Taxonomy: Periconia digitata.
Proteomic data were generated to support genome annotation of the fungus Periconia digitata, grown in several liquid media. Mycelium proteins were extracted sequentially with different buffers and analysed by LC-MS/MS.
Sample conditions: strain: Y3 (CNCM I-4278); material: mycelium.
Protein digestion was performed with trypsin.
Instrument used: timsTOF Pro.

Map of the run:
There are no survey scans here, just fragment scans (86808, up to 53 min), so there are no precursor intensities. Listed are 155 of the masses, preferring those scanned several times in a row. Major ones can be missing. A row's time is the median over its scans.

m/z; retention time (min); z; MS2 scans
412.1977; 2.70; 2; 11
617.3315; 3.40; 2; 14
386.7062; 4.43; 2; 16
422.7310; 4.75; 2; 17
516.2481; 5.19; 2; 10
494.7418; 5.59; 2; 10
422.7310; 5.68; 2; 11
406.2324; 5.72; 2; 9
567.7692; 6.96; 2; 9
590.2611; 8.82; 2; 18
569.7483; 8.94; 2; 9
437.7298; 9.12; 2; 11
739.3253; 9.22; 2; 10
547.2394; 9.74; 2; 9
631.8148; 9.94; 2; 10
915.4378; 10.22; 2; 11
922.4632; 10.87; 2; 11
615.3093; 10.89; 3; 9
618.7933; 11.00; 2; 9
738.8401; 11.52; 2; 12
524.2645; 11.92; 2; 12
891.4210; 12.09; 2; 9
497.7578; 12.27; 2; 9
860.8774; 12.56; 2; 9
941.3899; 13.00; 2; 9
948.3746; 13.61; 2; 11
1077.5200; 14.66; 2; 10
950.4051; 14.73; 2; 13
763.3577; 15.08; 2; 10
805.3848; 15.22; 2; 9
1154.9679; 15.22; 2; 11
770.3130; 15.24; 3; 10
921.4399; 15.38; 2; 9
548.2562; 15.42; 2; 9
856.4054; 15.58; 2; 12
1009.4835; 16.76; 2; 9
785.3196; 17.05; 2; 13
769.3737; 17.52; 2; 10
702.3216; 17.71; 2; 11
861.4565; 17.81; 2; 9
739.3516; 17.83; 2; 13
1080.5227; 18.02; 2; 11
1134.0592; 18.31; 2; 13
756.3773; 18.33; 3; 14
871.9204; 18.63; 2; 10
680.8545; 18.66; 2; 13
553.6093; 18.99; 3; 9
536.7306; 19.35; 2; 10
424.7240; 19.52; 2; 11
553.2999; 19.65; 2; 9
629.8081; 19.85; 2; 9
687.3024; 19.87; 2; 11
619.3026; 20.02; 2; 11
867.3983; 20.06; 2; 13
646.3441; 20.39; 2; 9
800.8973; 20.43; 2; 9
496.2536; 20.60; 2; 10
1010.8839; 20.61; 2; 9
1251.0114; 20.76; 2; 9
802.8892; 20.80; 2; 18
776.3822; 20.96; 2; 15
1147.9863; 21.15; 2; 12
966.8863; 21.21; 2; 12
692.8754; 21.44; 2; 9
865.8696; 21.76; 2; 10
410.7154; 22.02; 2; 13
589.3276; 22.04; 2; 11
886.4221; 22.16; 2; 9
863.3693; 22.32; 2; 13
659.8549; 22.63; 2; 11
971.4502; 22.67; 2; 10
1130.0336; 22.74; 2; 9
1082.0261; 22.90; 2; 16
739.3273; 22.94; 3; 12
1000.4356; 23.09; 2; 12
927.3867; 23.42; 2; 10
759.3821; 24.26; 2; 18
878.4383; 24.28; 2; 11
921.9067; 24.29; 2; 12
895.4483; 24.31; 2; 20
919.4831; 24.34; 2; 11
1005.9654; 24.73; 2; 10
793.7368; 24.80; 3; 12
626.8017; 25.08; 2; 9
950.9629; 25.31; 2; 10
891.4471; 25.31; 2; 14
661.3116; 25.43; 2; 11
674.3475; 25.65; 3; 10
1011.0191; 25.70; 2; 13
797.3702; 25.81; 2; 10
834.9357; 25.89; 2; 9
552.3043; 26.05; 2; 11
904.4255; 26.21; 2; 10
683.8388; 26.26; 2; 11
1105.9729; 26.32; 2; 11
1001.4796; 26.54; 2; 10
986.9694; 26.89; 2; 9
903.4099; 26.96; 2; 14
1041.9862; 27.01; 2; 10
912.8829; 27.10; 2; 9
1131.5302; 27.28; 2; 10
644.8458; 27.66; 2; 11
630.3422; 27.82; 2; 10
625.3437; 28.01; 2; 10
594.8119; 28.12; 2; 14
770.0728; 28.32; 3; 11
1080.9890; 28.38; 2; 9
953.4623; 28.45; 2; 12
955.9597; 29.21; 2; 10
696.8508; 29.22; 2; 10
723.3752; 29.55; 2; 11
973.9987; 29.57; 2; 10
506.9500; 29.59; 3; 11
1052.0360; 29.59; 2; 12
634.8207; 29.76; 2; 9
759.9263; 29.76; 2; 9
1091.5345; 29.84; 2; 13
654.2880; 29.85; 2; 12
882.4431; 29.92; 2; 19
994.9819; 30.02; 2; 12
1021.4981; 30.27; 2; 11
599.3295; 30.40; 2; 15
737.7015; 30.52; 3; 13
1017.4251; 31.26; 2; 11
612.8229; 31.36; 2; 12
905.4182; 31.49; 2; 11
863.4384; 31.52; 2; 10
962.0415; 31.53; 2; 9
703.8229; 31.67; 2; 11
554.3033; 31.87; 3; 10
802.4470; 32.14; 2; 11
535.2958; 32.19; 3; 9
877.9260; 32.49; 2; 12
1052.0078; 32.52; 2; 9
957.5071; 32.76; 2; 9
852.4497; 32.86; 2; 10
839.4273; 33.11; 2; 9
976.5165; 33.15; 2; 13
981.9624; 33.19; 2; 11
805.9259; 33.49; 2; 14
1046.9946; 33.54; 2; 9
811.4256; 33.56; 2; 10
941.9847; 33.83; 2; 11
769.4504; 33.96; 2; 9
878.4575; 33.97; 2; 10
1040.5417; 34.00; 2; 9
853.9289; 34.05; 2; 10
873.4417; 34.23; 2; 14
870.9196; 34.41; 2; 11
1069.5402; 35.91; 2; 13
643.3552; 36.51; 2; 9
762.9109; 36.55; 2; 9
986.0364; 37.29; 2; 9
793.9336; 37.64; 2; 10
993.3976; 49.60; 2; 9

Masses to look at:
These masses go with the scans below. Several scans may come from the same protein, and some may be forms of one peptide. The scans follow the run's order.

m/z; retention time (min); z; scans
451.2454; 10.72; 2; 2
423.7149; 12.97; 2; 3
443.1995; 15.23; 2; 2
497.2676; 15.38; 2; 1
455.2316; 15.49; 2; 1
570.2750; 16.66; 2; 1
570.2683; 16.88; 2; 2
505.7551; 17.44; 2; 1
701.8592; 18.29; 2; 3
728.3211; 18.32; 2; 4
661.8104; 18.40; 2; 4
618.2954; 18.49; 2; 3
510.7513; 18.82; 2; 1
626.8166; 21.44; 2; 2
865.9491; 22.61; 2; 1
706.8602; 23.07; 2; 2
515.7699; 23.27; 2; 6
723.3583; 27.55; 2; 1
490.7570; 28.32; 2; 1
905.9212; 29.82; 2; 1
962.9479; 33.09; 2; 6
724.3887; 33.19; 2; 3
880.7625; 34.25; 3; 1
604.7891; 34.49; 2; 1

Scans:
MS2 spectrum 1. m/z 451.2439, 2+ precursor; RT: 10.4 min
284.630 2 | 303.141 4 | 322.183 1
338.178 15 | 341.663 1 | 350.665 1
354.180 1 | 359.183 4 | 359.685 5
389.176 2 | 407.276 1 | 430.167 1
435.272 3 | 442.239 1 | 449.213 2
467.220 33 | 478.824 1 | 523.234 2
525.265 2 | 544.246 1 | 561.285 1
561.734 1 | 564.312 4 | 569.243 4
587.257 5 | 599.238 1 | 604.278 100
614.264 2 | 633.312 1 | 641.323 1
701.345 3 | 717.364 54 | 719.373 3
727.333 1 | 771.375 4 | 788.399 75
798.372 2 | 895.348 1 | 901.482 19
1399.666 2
Putative peptide: LAIHEYR
Assignment confidence: 0.99
From: Succinate--CoA ligase [ADP-forming] subunit beta, mitochondrial (PDIGIT_LOCUS13543, A0A9W4UTC5)
Fragment assignments: 604.278: y4, 788.399: y6, 717.364: y5, 467.220: y3, 901.482: parent, 338.178: y2, 587.257: y4-17, 771.375: y6-17, 359.183: y5^2+, 564.312: b5, 435.272: b4, 449.213: y3-18, 430.167: internal HEY, 350.665: y5-17^2+, 442.239: parent-18^2+, 407.276: a4, 322.183: internal AIH

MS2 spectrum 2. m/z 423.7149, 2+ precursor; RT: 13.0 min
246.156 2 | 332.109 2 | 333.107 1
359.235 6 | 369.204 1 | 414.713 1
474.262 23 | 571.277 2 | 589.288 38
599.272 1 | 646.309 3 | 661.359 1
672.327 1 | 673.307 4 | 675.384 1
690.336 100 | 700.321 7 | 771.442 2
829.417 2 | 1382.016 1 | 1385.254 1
Putative peptide: GVTDDIAR
Assignment confidence: 0.99
From: Succinate--CoA ligase [ADP-forming] subunit beta, mitochondrial (PDIGIT_LOCUS13543, A0A9W4UTC5)
Fragment assignments: 690.336: y6, 589.288: y5, 474.262: y4, 359.235: y3, 673.307: y6-17, 571.277: y5-18, 246.156: y2, 414.713: parent-18^2+, 672.327: b7

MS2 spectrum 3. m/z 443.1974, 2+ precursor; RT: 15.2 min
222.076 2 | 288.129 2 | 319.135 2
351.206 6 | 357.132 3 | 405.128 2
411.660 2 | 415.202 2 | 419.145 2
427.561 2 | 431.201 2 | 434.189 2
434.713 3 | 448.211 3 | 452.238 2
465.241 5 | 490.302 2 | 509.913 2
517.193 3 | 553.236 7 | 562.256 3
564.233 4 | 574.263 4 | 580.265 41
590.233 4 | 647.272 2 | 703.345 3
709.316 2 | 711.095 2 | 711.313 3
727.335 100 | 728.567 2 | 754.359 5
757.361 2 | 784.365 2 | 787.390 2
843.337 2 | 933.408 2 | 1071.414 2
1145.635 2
Putative peptide: GTFDNGFK
Assignment confidence: 0.85
From: Succinate--CoA ligase [ADP-forming] subunit beta, mitochondrial (PDIGIT_LOCUS13543, A0A9W4UTC5)
Fragment assignments: 727.335: y6, 580.265: y5, 351.206: y3, 465.241: y4, 448.211: y4-17, 562.256: y5-18, 288.129: b3-18

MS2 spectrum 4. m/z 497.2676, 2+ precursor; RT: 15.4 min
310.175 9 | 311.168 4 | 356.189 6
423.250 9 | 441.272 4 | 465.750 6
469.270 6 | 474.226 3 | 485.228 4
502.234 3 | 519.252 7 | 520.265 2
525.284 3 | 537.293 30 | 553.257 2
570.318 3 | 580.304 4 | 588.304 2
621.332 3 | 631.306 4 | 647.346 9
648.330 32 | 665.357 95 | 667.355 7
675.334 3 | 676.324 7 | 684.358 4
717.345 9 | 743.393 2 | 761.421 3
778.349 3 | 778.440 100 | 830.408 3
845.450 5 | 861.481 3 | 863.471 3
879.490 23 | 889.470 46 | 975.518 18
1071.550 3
Putative peptide: NTIQNLYK
Assignment confidence: 0.99
From: Succinate--CoA ligase [ADP-forming] subunit beta, mitochondrial (PDIGIT_LOCUS13543, A0A9W4UTC5)
Fragment assignments: 778.440: y6, 665.357: y5, 648.330: y5-17, 537.293: y4, 879.490: y7, 423.250: y3, 310.175: y2, 519.252: internal QNLY, 356.189: internal IQN, 469.270: internal IQNL, 311.168: b3-18, 684.358: b6, 861.481: y7-18, 761.421: y6-17, 830.408: b7-17, 520.265: y4-17

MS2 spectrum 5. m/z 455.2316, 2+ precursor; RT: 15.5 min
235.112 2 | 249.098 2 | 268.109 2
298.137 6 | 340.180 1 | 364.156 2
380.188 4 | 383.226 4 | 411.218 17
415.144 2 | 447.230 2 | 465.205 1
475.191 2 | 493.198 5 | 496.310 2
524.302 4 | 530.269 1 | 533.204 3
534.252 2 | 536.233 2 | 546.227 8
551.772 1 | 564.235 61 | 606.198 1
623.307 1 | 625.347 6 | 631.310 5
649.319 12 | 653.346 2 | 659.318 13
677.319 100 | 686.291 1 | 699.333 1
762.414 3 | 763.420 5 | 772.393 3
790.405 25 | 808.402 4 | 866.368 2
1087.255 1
Putative peptide: EHPEAIIT
Assignment confidence: 0.98
From: Succinate--CoA ligase [ADP-forming] subunit beta, mitochondrial (PDIGIT_LOCUS13543, A0A9W4UTC5)
Fragment assignments: 677.319: b6, 564.235: b5, 790.405: b7, 411.218: internal PEAI, 649.319: a6, 546.227: b5-18, 298.137: internal PEA, 625.347: y6-18, 493.198: b4, 524.302: internal PEAII, 772.393: b7-18, 762.414: y7-18, 475.191: b4-18, 249.098: b2-18, 364.156: b3, 465.205: a4

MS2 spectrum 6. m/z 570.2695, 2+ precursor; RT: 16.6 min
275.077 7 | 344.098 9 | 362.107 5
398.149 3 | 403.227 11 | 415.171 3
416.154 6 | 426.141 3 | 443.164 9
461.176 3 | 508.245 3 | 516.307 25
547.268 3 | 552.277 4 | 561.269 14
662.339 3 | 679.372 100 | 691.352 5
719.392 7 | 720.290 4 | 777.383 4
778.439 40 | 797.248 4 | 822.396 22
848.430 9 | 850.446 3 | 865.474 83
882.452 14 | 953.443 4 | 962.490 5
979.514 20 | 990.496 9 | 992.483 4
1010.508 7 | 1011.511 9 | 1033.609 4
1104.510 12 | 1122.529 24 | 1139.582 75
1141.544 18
Putative peptide: C(+57.02)NSVYIVER
Assignment confidence: 0.99
From: Succinate--CoA ligase [ADP-forming] subunit beta, mitochondrial (PDIGIT_LOCUS13543, A0A9W4UTC5)
Fragment assignments: 679.372: y5, 865.474: y7, 778.439: y6, 516.307: y4, 979.514: y8, 561.269: parent-18^2+, 403.227: y3, 443.164: b4-18, 344.098: b3-18, 848.430: y7-17, 275.077: b2, 362.107: b3, 962.490: y8-17, 720.290: b6-17, 662.339: y5-17, 461.176: b4

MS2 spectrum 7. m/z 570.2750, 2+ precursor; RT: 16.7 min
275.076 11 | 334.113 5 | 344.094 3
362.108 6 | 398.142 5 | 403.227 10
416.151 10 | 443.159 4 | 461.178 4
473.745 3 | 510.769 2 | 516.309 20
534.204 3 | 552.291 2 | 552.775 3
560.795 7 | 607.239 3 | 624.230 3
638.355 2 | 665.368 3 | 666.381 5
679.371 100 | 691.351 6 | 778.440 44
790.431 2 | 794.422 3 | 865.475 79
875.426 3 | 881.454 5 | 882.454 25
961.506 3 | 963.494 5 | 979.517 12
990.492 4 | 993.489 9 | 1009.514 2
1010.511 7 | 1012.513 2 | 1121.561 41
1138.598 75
Same precursor as scan 6 and at about the same time. The peaks in common include that scan's b3, b4, y3, y4, y5, y6, y7 and y8.
Putative peptide: C(+57.02)NSVYIVER
Assignment confidence: 0.99
From: Succinate--CoA ligase [ADP-forming] subunit beta, mitochondrial (PDIGIT_LOCUS13543, A0A9W4UTC5)
Fragment assignments: 679.371: y5, 865.475: y7, 778.440: y6, 516.309: y4, 979.517: y8, 275.076: b2, 403.227: y3, 362.108: b3, 334.113: a3, 461.178: b4, 624.230: b5, 344.094: b3-18, 961.506: y8-18

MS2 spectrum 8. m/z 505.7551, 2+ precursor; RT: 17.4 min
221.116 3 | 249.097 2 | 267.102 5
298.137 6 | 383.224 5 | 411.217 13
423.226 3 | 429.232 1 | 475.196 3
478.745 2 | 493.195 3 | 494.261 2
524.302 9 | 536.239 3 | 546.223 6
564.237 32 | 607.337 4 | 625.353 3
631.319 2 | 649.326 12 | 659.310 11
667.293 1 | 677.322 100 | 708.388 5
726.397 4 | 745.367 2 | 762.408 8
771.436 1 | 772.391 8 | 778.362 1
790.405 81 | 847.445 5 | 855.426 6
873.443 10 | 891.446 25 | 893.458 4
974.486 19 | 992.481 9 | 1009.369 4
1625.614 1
Relative to scan 5, this peptide measures about 101.05 Da heavier. Recurring here: that scan's b4, b5, b6 and b7.
Putative peptide: EHPEAIITT
Assignment confidence: 0.99
From: Succinate--CoA ligase [ADP-forming] subunit beta, mitochondrial (PDIGIT_LOCUS13543, A0A9W4UTC5)
Fragment assignments: 677.322: b6, 790.405: b7, 564.237: b5, 891.446: b8, 649.326: a6, 659.310: b6-18, 873.443: b8-18, 524.302: internal PEAII, 772.391: b7-18, 762.408: a7, 546.223: b5-18, 298.137: internal PEA, 267.102: b2, 726.397: y7-18, 625.353: internal PEAIIT, 493.195: b4, 221.116: y2, 536.239: a5, 475.196: b4-18, 249.097: b2-18

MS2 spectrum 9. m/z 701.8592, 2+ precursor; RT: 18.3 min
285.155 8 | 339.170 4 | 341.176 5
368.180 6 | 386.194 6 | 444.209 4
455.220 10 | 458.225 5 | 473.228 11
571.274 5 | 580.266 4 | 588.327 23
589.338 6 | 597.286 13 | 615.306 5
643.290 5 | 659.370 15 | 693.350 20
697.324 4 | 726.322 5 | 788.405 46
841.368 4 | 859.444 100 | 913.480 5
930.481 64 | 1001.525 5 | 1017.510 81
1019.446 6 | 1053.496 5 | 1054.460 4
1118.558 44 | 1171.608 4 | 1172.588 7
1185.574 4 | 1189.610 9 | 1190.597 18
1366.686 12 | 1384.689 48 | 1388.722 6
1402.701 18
Putative peptide: GGVATSAAEAEQIAK
Assignment confidence: 0.99
From: Succinate--CoA ligase [ADP-forming] subunit beta, mitochondrial (PDIGIT_LOCUS13543, A0A9W4UTC5)
Fragment assignments: 859.444: y8, 1017.510: y10, 930.481: y9, 788.405: y7, 1118.558: y11, 588.327: y5, 693.350: parent-17^2+, 1402.701: parent, 659.370: y6, 597.286: b8-18, 473.228: b6, 455.220: b6-18, 1189.610: y12, 285.155: b4, 1172.588: y12-17, 386.194: y7-17^2+, 726.322: b9-18, 615.306: b8, 1171.608: y12-18, 1185.574: b13, 1054.460: b12-18

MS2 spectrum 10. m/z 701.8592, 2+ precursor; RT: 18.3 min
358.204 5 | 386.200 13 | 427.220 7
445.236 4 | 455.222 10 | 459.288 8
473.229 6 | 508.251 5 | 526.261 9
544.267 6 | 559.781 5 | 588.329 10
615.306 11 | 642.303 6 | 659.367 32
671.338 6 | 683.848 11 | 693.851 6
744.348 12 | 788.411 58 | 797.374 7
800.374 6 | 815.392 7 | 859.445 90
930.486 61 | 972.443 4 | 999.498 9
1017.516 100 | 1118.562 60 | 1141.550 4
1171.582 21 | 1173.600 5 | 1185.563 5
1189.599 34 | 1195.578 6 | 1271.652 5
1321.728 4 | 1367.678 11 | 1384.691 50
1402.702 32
The same precursor as scan 9 and at about the same time. The peaks in common include scan 9's y5, y6, y7, y8, y9, y10, y11 and y12.
Putative peptide: GGVATSAAEAEQIAK
Assignment confidence: 0.99
From: Succinate--CoA ligase [ADP-forming] subunit beta, mitochondrial (PDIGIT_LOCUS13543, A0A9W4UTC5)
Fragment assignments: 1017.516: y10, 859.445: y8, 930.486: y9, 1118.562: y11, 788.411: y7, 1189.599: y12, 1402.702: parent, 659.367: y6, 1171.582: y12-18, 386.200: b5, 744.348: b9, 615.306: b8, 455.222: b6-18, 588.329: y5, 526.261: b7-18, 999.498: y10-18, 459.288: y4, 797.374: b10-18, 815.392: b10, 544.267: b7, 473.229: b6, 1185.563: b13, 358.204: a5, 559.781: y11^2+, 1271.652: y13-17, 445.236: a6

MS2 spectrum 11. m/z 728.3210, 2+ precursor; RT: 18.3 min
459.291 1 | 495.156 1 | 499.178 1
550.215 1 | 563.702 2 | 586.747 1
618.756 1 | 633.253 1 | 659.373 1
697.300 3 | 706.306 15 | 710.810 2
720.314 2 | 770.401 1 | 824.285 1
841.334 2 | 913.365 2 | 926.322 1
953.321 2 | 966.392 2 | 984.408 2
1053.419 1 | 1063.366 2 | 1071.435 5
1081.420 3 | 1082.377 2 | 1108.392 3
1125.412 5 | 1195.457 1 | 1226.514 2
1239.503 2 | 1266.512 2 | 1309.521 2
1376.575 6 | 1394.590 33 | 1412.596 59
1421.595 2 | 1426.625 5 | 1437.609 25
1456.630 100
Putative peptide: GGVATSAAEAEQIAK and an iron(III) ion in place of three protons (+52.911 Da), position not fixed by the fragments
Assignment confidence: 0.40
From: Succinate--CoA ligase [ADP-forming] subunit beta, mitochondrial (PDIGIT_LOCUS13543, A0A9W4UTC5), if the peptide is right
Fragment assignments: 1125.412: b12, 1108.392: b12-17, 1309.521: b14, 841.334: y7, 966.392: y9-17, 659.373: y6, 1053.419: y10-17, 459.291: y4, 824.285: y7-17

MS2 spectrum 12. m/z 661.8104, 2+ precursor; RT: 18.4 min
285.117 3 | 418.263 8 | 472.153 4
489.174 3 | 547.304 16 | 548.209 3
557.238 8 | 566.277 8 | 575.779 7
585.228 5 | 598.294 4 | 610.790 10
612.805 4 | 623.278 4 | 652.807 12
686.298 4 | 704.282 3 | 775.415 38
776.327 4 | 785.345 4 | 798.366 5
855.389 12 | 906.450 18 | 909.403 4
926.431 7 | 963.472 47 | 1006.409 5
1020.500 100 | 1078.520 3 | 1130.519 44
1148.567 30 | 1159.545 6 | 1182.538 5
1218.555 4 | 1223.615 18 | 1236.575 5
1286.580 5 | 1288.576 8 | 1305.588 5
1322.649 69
Putative peptide: SSQGGMDIETVAK
Assignment confidence: 0.99
From: Succinate--CoA ligase [ADP-forming] subunit beta, mitochondrial (PDIGIT_LOCUS13543, A0A9W4UTC5)
Fragment assignments: 1020.500: y10, 963.472: y9, 775.415: y7, 1148.567: y11, 906.450: y8, 547.304: y5, 652.807: parent-18^2+, 566.277: y11-17^2+, 418.263: y4, 1006.409: b10, 1218.555: y12-17, 776.327: b8, 548.209: b6, 285.117: b3-18

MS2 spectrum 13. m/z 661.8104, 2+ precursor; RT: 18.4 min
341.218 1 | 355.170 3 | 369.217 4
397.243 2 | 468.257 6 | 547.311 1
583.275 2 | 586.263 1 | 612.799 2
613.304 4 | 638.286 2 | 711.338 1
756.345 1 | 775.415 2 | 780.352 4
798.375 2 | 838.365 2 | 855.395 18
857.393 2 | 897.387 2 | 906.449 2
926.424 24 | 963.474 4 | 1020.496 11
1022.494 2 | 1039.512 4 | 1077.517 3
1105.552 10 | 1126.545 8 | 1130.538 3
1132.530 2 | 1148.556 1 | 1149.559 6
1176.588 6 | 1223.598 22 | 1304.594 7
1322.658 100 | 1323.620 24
Same precursor as scan 12 and at about the same time. Recurring here: that scan's y5, y7, y8, y9, y10 and y11.
Putative peptide: SSQGGMDIETVAK
Assignment confidence: 0.90
From: Succinate--CoA ligase [ADP-forming] subunit beta, mitochondrial (PDIGIT_LOCUS13543, A0A9W4UTC5)
Fragment assignments: 1020.496: y10, 963.474: y9, 1130.538: y11-18, 906.449: y8, 775.415: y7, 547.311: y5, 1148.556: y11

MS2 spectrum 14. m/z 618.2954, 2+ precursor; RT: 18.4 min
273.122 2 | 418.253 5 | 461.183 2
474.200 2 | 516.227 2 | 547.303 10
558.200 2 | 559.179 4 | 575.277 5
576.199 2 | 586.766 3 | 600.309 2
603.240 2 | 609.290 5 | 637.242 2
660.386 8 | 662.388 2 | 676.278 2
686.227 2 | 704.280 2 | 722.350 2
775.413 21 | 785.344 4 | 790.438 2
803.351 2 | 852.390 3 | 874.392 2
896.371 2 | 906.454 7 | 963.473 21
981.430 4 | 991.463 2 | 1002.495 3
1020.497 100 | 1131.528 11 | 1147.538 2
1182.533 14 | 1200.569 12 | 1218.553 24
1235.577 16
Relative to scan 12, the neutral mass is about 87.03 Da lighter. Shared peaks include that scan's y5, y7, y8, y9 and y10. Shifted by that mass: that scan's b6 to 461.183 (b5 here).
Putative peptide: SQGGMDIETVAK
Assignment confidence: 0.99
From: Succinate--CoA ligase [ADP-forming] subunit beta, mitochondrial (PDIGIT_LOCUS13543, A0A9W4UTC5)
Fragment assignments: 1020.497: y10, 963.473: y9, 775.413: y7, 1235.577: parent, 1131.528: y11-17, 547.303: y5, 660.386: y6, 906.454: y8, 609.290: parent-18^2+, 559.179: b6-17, 1002.495: y10-18, 461.183: b5, 576.199: b6, 558.200: b6-18

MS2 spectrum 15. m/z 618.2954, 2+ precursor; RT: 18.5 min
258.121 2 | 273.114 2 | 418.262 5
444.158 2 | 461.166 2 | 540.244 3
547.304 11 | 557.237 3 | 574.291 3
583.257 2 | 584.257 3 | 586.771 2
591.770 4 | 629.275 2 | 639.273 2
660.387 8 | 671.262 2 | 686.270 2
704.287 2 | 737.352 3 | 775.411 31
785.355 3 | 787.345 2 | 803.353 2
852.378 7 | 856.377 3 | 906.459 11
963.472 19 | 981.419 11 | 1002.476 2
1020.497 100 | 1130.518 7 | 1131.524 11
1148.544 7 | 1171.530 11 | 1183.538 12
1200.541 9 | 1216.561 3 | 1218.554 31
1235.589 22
Same precursor as scan 14 and at about the same time. Recurring here: that scan's y5, y6, y7, y8, y9 and y10.
Putative peptide: SQGGMDIETVAK
Assignment confidence: 0.99
From: Succinate--CoA ligase [ADP-forming] subunit beta, mitochondrial (PDIGIT_LOCUS13543, A0A9W4UTC5)
Fragment assignments: 1020.497: y10, 775.411: y7, 1235.589: parent, 963.472: y9, 1131.524: y11-17, 906.459: y8, 547.304: y5, 660.387: y6, 1148.544: y11, 418.262: y4, 273.114: b3, 1002.476: y10-18

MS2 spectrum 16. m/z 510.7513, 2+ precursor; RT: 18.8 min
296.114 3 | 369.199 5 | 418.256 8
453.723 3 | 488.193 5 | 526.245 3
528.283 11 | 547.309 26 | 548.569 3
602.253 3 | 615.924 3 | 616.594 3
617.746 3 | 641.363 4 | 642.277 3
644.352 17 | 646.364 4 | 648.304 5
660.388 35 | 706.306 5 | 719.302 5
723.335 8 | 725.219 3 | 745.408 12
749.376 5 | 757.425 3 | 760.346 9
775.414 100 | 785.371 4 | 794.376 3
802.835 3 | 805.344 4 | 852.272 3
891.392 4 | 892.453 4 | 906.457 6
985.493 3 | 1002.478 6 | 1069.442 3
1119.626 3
Against scan 14, the neutral mass is about 215.09 Da lighter. The peaks in common include scan 14's y5, y6, y7 and y8.
Putative peptide: GGMDIETVAK
Assignment confidence: 0.80
From: Succinate--CoA ligase [ADP-forming] subunit beta, mitochondrial (PDIGIT_LOCUS13543, A0A9W4UTC5), if the peptide is right
Fragment assignments: 775.414: y7, 660.388: y6, 547.309: y5, 906.457: y8

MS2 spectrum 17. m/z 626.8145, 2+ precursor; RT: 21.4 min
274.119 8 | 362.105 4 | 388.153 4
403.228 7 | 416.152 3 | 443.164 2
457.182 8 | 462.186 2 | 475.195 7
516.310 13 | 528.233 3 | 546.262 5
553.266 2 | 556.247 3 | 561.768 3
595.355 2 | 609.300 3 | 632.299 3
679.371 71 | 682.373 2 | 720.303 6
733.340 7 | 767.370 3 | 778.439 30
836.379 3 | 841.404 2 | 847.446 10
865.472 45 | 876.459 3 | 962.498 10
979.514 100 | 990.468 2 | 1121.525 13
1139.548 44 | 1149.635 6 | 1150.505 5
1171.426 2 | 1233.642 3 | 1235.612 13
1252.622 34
Compared with scan 7, the neutral mass is about 113.08 Da heavier. Shared peaks include that scan's y3, y4, y5, y6, y7 and y8. Moved by the same mass: scan 7's b3 to 475.195 (b4 here).
Putative peptide: LC(+57.02)NSVYIVER
Assignment confidence: 0.99
From: Succinate--CoA ligase [ADP-forming] subunit beta, mitochondrial (PDIGIT_LOCUS13543, A0A9W4UTC5)
Fragment assignments: 979.514: y8, 679.371: y5, 865.472: y7, 1139.548: y9, 1252.622: parent, 778.439: y6, 1121.525: y9-18, 516.310: y4, 962.498: y8-17, 274.119: b2, 457.182: b4-18, 475.195: b4, 403.228: y3, 720.303: b6-17, 561.768: y9-17^2+, 556.247: b5-18

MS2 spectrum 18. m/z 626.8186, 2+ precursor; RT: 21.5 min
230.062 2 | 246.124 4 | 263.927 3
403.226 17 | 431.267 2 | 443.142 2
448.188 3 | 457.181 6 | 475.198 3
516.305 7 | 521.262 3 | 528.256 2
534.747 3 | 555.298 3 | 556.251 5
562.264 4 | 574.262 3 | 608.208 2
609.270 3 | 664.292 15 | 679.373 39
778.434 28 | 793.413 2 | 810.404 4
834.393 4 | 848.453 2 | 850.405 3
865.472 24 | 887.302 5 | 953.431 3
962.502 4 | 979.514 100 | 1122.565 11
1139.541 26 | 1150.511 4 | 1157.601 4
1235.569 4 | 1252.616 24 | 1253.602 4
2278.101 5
Same precursor as scan 17 and at about the same time. Shared peaks include scan 17's b4, y3, y4, y5, y6, y7, y8 and y9.
Putative peptide: LC(+57.02)NSVYIVER
Assignment confidence: 0.99
From: Succinate--CoA ligase [ADP-forming] subunit beta, mitochondrial (PDIGIT_LOCUS13543, A0A9W4UTC5)
Fragment assignments: 979.514: y8, 679.373: y5, 778.434: y6, 1139.541: y9, 865.472: y7, 403.226: y3, 516.305: y4, 457.181: b4-18, 556.251: b5-18, 246.124: a2, 574.262: b5, 475.198: b4, 850.405: b7, 848.453: y7-17

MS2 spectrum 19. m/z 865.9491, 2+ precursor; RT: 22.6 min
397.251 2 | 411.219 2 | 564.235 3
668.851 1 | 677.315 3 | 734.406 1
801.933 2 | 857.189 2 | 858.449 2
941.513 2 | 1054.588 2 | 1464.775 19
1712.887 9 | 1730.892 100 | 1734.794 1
Relative to scan 8, the neutral mass is about 720.39 Da heavier. Recurring here: scan 8's b5 and b6. Moved by the same mass: that scan's y2 to 941.513 (y8 here).
Putative peptide: EHPEAIITTNIDIHK
Assignment confidence: 0.90
From: Succinate--CoA ligase [ADP-forming] subunit beta, mitochondrial (PDIGIT_LOCUS13543, A0A9W4UTC5)
Fragment assignments: 1730.892: parent, 1464.775: y13, 677.315: b6, 564.235: b5, 941.513: y8, 1054.588: y9, 397.251: y3

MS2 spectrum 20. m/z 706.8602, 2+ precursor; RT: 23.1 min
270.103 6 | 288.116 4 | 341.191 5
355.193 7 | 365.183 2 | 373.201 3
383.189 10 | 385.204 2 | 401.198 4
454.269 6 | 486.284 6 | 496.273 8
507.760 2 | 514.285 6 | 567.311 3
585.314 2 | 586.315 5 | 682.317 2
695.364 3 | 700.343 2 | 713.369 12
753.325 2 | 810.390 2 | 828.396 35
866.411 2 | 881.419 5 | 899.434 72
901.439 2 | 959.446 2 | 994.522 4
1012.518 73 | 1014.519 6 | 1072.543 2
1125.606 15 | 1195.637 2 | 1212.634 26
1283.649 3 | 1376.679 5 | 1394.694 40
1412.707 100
Putative peptide: EASILADQMIGHK
Assignment confidence: 0.99
From: Succinate--CoA ligase [ADP-forming] subunit beta, mitochondrial (PDIGIT_LOCUS13543, A0A9W4UTC5)
Fragment assignments: 1412.707: parent, 1012.518: y9, 899.434: y8, 828.396: b8, 1212.634: y11, 1125.606: y10, 713.369: y6, 383.189: b4-18, 496.273: b5-18, 270.103: b3-18, 454.269: y4, 514.285: b5, 881.419: y8-18, 341.191: y3, 401.198: b4, 288.116: b3, 994.522: y9-18, 567.311: b6-18, 1283.649: y12, 700.343: b7, 959.446: b9, 585.314: b6, 810.390: b8-18, 1072.543: b10

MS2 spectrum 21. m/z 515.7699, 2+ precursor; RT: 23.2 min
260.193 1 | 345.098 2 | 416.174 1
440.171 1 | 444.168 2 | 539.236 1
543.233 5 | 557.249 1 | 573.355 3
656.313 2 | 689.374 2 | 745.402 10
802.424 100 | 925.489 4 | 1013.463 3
Putative peptide: DIGGDDVVIK
Assignment confidence: 0.90
From: Succinate--CoA ligase [ADP-forming] subunit beta, mitochondrial (PDIGIT_LOCUS13543, A0A9W4UTC5)
Fragment assignments: 802.424: y8, 745.402: y7, 573.355: y5, 260.193: y2, 440.171: b5-18

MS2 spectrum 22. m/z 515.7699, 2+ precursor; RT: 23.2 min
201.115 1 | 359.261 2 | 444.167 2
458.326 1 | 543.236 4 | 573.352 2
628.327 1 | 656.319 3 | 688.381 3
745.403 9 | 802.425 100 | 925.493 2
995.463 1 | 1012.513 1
The same precursor as scan 21 and at about the same time. Recurring here: scan 21's y5, y7 and y8.
Putative peptide: DIGGDDVVIK
Assignment confidence: 0.99
From: Succinate--CoA ligase [ADP-forming] subunit beta, mitochondrial (PDIGIT_LOCUS13543, A0A9W4UTC5)
Fragment assignments: 802.425: y8, 745.403: y7, 688.381: y6, 573.352: y5, 359.261: y3, 458.326: y4

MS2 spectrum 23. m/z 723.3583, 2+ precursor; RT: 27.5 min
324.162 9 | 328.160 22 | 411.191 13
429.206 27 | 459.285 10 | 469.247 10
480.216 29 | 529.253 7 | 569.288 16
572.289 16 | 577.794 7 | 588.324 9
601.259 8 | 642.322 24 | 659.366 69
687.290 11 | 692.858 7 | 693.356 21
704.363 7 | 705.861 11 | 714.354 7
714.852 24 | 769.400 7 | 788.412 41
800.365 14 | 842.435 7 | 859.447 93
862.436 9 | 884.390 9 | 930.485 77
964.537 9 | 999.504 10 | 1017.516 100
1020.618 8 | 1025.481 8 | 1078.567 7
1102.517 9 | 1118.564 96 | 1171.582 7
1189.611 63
Relative to scan 9, this peptide measures about 43.00 Da heavier. Recurring here: scan 9's y6, y7, y8, y9, y10, y11 and y12. Shifted by that mass: scan 9's b4 to 328.160.
Putative peptide: (+43.01)-GGVATSAAEAEQIAK
Assignment confidence: 0.80
From: Succinate--CoA ligase [ADP-forming] subunit beta, mitochondrial (PDIGIT_LOCUS13543, A0A9W4UTC5), if the peptide is right
Fragment assignments: 1017.516: y10, 1118.564: y11, 859.447: y8, 930.485: y9, 659.366: y6, 1189.611: y12, 788.412: y7, 429.206: b5, 714.852: parent-17^2+, 328.160: b4, 999.504: y10-18, 459.285: y4, 714.354: parent-18^2+, 1171.582: y12-18

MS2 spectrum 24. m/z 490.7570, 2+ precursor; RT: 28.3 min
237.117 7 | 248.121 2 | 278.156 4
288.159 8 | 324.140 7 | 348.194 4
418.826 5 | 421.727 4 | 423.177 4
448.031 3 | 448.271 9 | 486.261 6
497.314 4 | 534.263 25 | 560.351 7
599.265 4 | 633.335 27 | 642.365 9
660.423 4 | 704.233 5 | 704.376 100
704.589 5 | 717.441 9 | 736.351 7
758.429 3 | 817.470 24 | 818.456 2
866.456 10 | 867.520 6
Putative peptide: YLAVLMDR
Assignment confidence: 0.99
From: Succinate--CoA ligase [ADP-forming] subunit beta, mitochondrial (PDIGIT_LOCUS13543, A0A9W4UTC5)
Fragment assignments: 704.376: y6, 633.335: y5, 534.263: y4, 817.470: y7, 560.351: b5, 348.194: b3

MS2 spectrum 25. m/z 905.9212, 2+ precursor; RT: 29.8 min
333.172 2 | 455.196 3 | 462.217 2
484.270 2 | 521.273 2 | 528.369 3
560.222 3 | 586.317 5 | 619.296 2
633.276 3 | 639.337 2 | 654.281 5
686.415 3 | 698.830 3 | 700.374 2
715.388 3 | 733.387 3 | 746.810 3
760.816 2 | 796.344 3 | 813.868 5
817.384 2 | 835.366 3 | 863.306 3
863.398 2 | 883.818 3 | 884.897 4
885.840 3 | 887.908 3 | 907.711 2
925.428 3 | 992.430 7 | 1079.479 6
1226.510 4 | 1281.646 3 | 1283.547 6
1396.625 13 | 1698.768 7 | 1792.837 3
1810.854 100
Putative peptide: IATELGFSEQC(+57.02)IEDAK
Assignment confidence: 0.99
From: Succinate--CoA ligase [ADP-forming] subunit beta, mitochondrial (PDIGIT_LOCUS13543, A0A9W4UTC5)
Fragment assignments: 1810.854: parent, 1396.625: y12, 992.430: y8, 1079.479: y9, 1283.547: y11, 813.868: y14^2+, 1226.510: y10, 633.276: y11-18^2+, 698.830: y12^2+, 863.398: y7, 333.172: y3, 462.217: y4

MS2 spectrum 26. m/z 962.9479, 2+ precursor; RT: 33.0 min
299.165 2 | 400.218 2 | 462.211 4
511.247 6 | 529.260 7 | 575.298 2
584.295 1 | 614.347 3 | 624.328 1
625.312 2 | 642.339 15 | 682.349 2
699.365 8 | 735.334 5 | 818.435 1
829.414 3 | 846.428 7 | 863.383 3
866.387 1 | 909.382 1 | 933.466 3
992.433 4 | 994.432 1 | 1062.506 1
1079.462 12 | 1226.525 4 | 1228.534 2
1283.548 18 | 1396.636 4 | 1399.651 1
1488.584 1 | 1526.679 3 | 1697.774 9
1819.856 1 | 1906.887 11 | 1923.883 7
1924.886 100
Relative to scan 25, this peptide measures about 114.05 Da heavier. Recurring here: that scan's y4, y7, y8, y9, y10, y11 and y12.
Putative peptide: NIATELGFSEQC(+57.02)IEDAK
Assignment confidence: 0.99
From: Succinate--CoA ligase [ADP-forming] subunit beta, mitochondrial (PDIGIT_LOCUS13543, A0A9W4UTC5)
Fragment assignments: 1924.886: parent, 1283.548: y11, 642.339: b6, 1079.462: y9, 1697.774: y15, 699.365: b7, 529.260: b5, 846.428: b8, 511.247: b5-18, 735.334: y6, 1226.525: y10, 992.433: y8, 1396.636: y12, 462.211: y4, 614.347: a6, 863.383: y7, 933.466: b9, 829.414: b8-17, 682.349: b7-17, 625.312: b6-17, 575.298: y5, 400.218: b4, 1062.506: b10, 818.435: a8, 624.328: b6-18

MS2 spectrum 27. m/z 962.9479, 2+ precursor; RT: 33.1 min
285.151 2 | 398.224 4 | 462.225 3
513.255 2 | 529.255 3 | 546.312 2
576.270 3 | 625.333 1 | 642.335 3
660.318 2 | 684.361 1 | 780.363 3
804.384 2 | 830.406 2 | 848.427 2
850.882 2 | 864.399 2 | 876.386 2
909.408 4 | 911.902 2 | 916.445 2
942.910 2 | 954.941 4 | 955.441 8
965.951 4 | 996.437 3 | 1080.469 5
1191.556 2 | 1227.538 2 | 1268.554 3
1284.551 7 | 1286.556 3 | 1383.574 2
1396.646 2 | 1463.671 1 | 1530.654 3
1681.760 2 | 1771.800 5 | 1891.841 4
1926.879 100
Same precursor as scan 26 and at about the same time. The peaks in common include that scan's b5, b6 and y12.
Putative peptide: NIATELGFSEQC(+57.02)IEDAK
Assignment confidence: 0.60
From: Succinate--CoA ligase [ADP-forming] subunit beta, mitochondrial (PDIGIT_LOCUS13543, A0A9W4UTC5), if the peptide is right
Fragment assignments: 529.255: b5, 642.335: b6, 462.225: y4, 1396.646: y12, 916.445: b9-17, 1463.671: b13

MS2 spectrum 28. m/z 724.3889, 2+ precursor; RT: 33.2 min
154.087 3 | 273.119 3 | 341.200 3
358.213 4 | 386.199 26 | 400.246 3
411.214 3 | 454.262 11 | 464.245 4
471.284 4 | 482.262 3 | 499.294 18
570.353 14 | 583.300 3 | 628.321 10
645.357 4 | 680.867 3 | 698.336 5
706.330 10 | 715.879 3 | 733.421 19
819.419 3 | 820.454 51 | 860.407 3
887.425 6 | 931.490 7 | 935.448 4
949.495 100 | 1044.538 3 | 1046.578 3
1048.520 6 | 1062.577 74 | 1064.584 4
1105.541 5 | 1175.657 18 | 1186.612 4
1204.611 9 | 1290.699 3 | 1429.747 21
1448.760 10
Putative peptide: SANLLESYGIGVPK
Assignment confidence: 0.99
From: Succinate--CoA ligase [ADP-forming] subunit beta, mitochondrial (PDIGIT_LOCUS13543, A0A9W4UTC5)
Fragment assignments: 949.495: y9, 1062.577: y10, 820.454: y8, 386.199: b4, 733.421: y7, 499.294: b5, 1175.657: y11, 570.353: y6, 628.321: b6, 1204.611: b12, 931.490: y9-18, 1048.520: b10, 1105.541: b11, 698.336: b7-17, 645.357: y12^2+, 935.448: b9, 1186.612: b12-18, 680.867: y13^2+, 715.879: parent-17^2+, 860.407: b8-18, 482.262: b5-17, 400.246: y4, 273.119: b3

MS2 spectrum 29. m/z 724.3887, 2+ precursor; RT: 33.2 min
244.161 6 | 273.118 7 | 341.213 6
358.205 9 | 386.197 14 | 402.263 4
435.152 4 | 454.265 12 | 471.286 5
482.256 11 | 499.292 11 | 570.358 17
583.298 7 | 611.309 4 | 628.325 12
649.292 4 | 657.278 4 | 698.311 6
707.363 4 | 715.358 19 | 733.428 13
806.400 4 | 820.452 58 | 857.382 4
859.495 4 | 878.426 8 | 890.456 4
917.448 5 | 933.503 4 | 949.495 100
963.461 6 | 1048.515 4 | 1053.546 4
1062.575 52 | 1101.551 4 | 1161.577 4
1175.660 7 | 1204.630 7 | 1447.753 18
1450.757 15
The same precursor as scan 28 and at about the same time. Shared peaks include that scan's b10, b12, y6, y7, y8, y9, y10 and y11.
Putative peptide: SANLLESYGIGVPK
Assignment confidence: 0.99
From: Succinate--CoA ligase [ADP-forming] subunit beta, mitochondrial (PDIGIT_LOCUS13543, A0A9W4UTC5)
Fragment assignments: 949.495: y9, 820.452: y8, 1062.575: y10, 715.358: b7, 570.358: y6, 386.197: b4, 733.428: y7, 628.325: b6, 499.292: b5, 482.256: b5-17, 358.205: a4, 878.426: b8, 273.118: b3, 1204.630: b12, 1175.660: y11, 244.161: y2, 917.448: b9-18, 611.309: b6-17, 1048.515: b10

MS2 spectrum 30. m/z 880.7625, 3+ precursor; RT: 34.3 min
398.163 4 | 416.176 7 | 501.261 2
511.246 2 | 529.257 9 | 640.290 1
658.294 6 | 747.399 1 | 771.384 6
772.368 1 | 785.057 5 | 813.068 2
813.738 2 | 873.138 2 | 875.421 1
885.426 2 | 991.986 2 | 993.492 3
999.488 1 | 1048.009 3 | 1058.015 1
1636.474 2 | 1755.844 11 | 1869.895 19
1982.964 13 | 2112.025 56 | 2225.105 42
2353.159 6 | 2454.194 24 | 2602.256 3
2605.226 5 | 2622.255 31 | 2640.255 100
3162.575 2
Putative peptide: DATQIEINPLSETTDHQVLAMDAK
Assignment confidence: 0.90
From: Succinate--CoA ligase [ADP-forming] subunit beta, mitochondrial (PDIGIT_LOCUS13543, A0A9W4UTC5)
Fragment assignments: 2640.255: parent, 2112.025: y19, 2225.105: y20, 2454.194: y22, 1869.895: y17, 1982.964: y18, 1755.844: y16, 529.257: b5, 416.176: b4, 658.294: b6, 2353.159: y21, 771.384: b7, 785.057: y21^3+, 398.163: b4-18, 1048.009: y19-17^2+, 511.246: b5-18, 885.426: b8, 501.261: a5, 991.986: y18^2+, 640.290: b6-18, 747.399: y7

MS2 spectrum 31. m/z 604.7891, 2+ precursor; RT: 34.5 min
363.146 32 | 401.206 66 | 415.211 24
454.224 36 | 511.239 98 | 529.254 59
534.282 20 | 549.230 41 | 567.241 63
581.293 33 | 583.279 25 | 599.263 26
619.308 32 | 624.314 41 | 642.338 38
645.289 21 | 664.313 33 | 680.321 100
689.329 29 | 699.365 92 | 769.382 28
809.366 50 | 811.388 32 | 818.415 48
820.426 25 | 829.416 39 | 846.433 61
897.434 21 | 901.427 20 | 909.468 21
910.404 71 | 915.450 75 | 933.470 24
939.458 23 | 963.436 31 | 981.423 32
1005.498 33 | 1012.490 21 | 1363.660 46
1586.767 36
Compared with scan 26, the neutral mass is about 716.32 Da lighter. Recurring here: scan 26's b5, b6, b7, b8 and b9. Shifted by that mass: that scan's y9 to 363.146 (y3 here), y11 to 567.241 (y5 here), y12 to 680.321 (y6 here).
Putative peptide: NIATELGFSEQ
Assignment confidence: 0.99
From: Succinate--CoA ligase [ADP-forming] subunit beta, mitochondrial (PDIGIT_LOCUS13543, A0A9W4UTC5)
Fragment assignments: 680.321: y6, 699.365: b7, 915.450: b9-18, 910.404: y8, 567.241: y5, 846.433: b8, 529.254: b5, 809.366: y7, 549.230: y5-18, 829.416: b8-17, 642.338: b6, 363.146: y3, 963.436: y9-18, 933.470: b9

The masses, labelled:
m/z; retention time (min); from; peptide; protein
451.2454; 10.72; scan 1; LAIHEYR; Succinate--CoA ligase [ADP-forming] subunit beta, mitochondrial (A0A9W4UTC5)
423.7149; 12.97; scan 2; GVTDDIAR; Succinate--CoA ligase [ADP-forming] subunit beta, mitochondrial (A0A9W4UTC5)
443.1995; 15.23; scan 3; GTFDNGFK; Succinate--CoA ligase [ADP-forming] subunit beta, mitochondrial (A0A9W4UTC5)
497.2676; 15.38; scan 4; NTIQNLYK; Succinate--CoA ligase [ADP-forming] subunit beta, mitochondrial (A0A9W4UTC5)
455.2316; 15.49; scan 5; EHPEAIIT; Succinate--CoA ligase [ADP-forming] subunit beta, mitochondrial (A0A9W4UTC5)
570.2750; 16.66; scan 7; C(+57.02)NSVYIVER; Succinate--CoA ligase [ADP-forming] subunit beta, mitochondrial (A0A9W4UTC5)
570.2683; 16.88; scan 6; C(+57.02)NSVYIVER; Succinate--CoA ligase [ADP-forming] subunit beta, mitochondrial (A0A9W4UTC5)
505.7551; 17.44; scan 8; EHPEAIITT; Succinate--CoA ligase [ADP-forming] subunit beta, mitochondrial (A0A9W4UTC5)
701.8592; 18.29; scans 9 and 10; GGVATSAAEAEQIAK; Succinate--CoA ligase [ADP-forming] subunit beta, mitochondrial (A0A9W4UTC5)
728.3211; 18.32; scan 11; GGVATSAAEAEQIAK with an iron(III) ion in place of three protons (+52.911 Da); the site is not settled (only a guess); Succinate--CoA ligase [ADP-forming] subunit beta, mitochondrial (A0A9W4UTC5), if the peptide is right
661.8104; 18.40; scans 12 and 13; SSQGGMDIETVAK; Succinate--CoA ligase [ADP-forming] subunit beta, mitochondrial (A0A9W4UTC5)
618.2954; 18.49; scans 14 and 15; SQGGMDIETVAK; Succinate--CoA ligase [ADP-forming] subunit beta, mitochondrial (A0A9W4UTC5)
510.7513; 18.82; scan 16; GGMDIETVAK (uncertain); Succinate--CoA ligase [ADP-forming] subunit beta, mitochondrial (A0A9W4UTC5), if the peptide is right
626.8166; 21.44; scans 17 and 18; LC(+57.02)NSVYIVER; Succinate--CoA ligase [ADP-forming] subunit beta, mitochondrial (A0A9W4UTC5)
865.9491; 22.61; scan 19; EHPEAIITTNIDIHK; Succinate--CoA ligase [ADP-forming] subunit beta, mitochondrial (A0A9W4UTC5)
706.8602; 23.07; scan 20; EASILADQMIGHK; Succinate--CoA ligase [ADP-forming] subunit beta, mitochondrial (A0A9W4UTC5)
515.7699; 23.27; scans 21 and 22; DIGGDDVVIK; Succinate--CoA ligase [ADP-forming] subunit beta, mitochondrial (A0A9W4UTC5)
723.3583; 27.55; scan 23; (+43.01)-GGVATSAAEAEQIAK (uncertain); Succinate--CoA ligase [ADP-forming] subunit beta, mitochondrial (A0A9W4UTC5), if the peptide is right
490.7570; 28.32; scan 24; YLAVLMDR; Succinate--CoA ligase [ADP-forming] subunit beta, mitochondrial (A0A9W4UTC5)
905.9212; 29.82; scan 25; IATELGFSEQC(+57.02)IEDAK; Succinate--CoA ligase [ADP-forming] subunit beta, mitochondrial (A0A9W4UTC5)
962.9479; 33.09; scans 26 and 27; NIATELGFSEQC(+57.02)IEDAK; Succinate--CoA ligase [ADP-forming] subunit beta, mitochondrial (A0A9W4UTC5)
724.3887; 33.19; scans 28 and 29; SANLLESYGIGVPK; Succinate--CoA ligase [ADP-forming] subunit beta, mitochondrial (A0A9W4UTC5)
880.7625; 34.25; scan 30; DATQIEINPLSETTDHQVLAMDAK; Succinate--CoA ligase [ADP-forming] subunit beta, mitochondrial (A0A9W4UTC5)
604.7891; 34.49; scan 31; NIATELGFSEQ; Succinate--CoA ligase [ADP-forming] subunit beta, mitochondrial (A0A9W4UTC5)

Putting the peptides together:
- Scans 1, 2, 3, 4, 5, 6, 7, 8, 9, 10, 12, 13, 14, 15, 17, 18, 19, 20, 21, 22, 24, 25, 26, 28, 29, 30 and 31: 20 peptides of Succinate--CoA ligase [ADP-forming] subunit beta, mitochondrial (PDIGIT_LOCUS13543, A0A9W4UTC5). These scans cover residues 33-78, 89-96, 107-119, 131-140, 148-155, 165-225 and 231-254 of its 443 residues. Scans 11, 16, 23 and 27 may belong here too.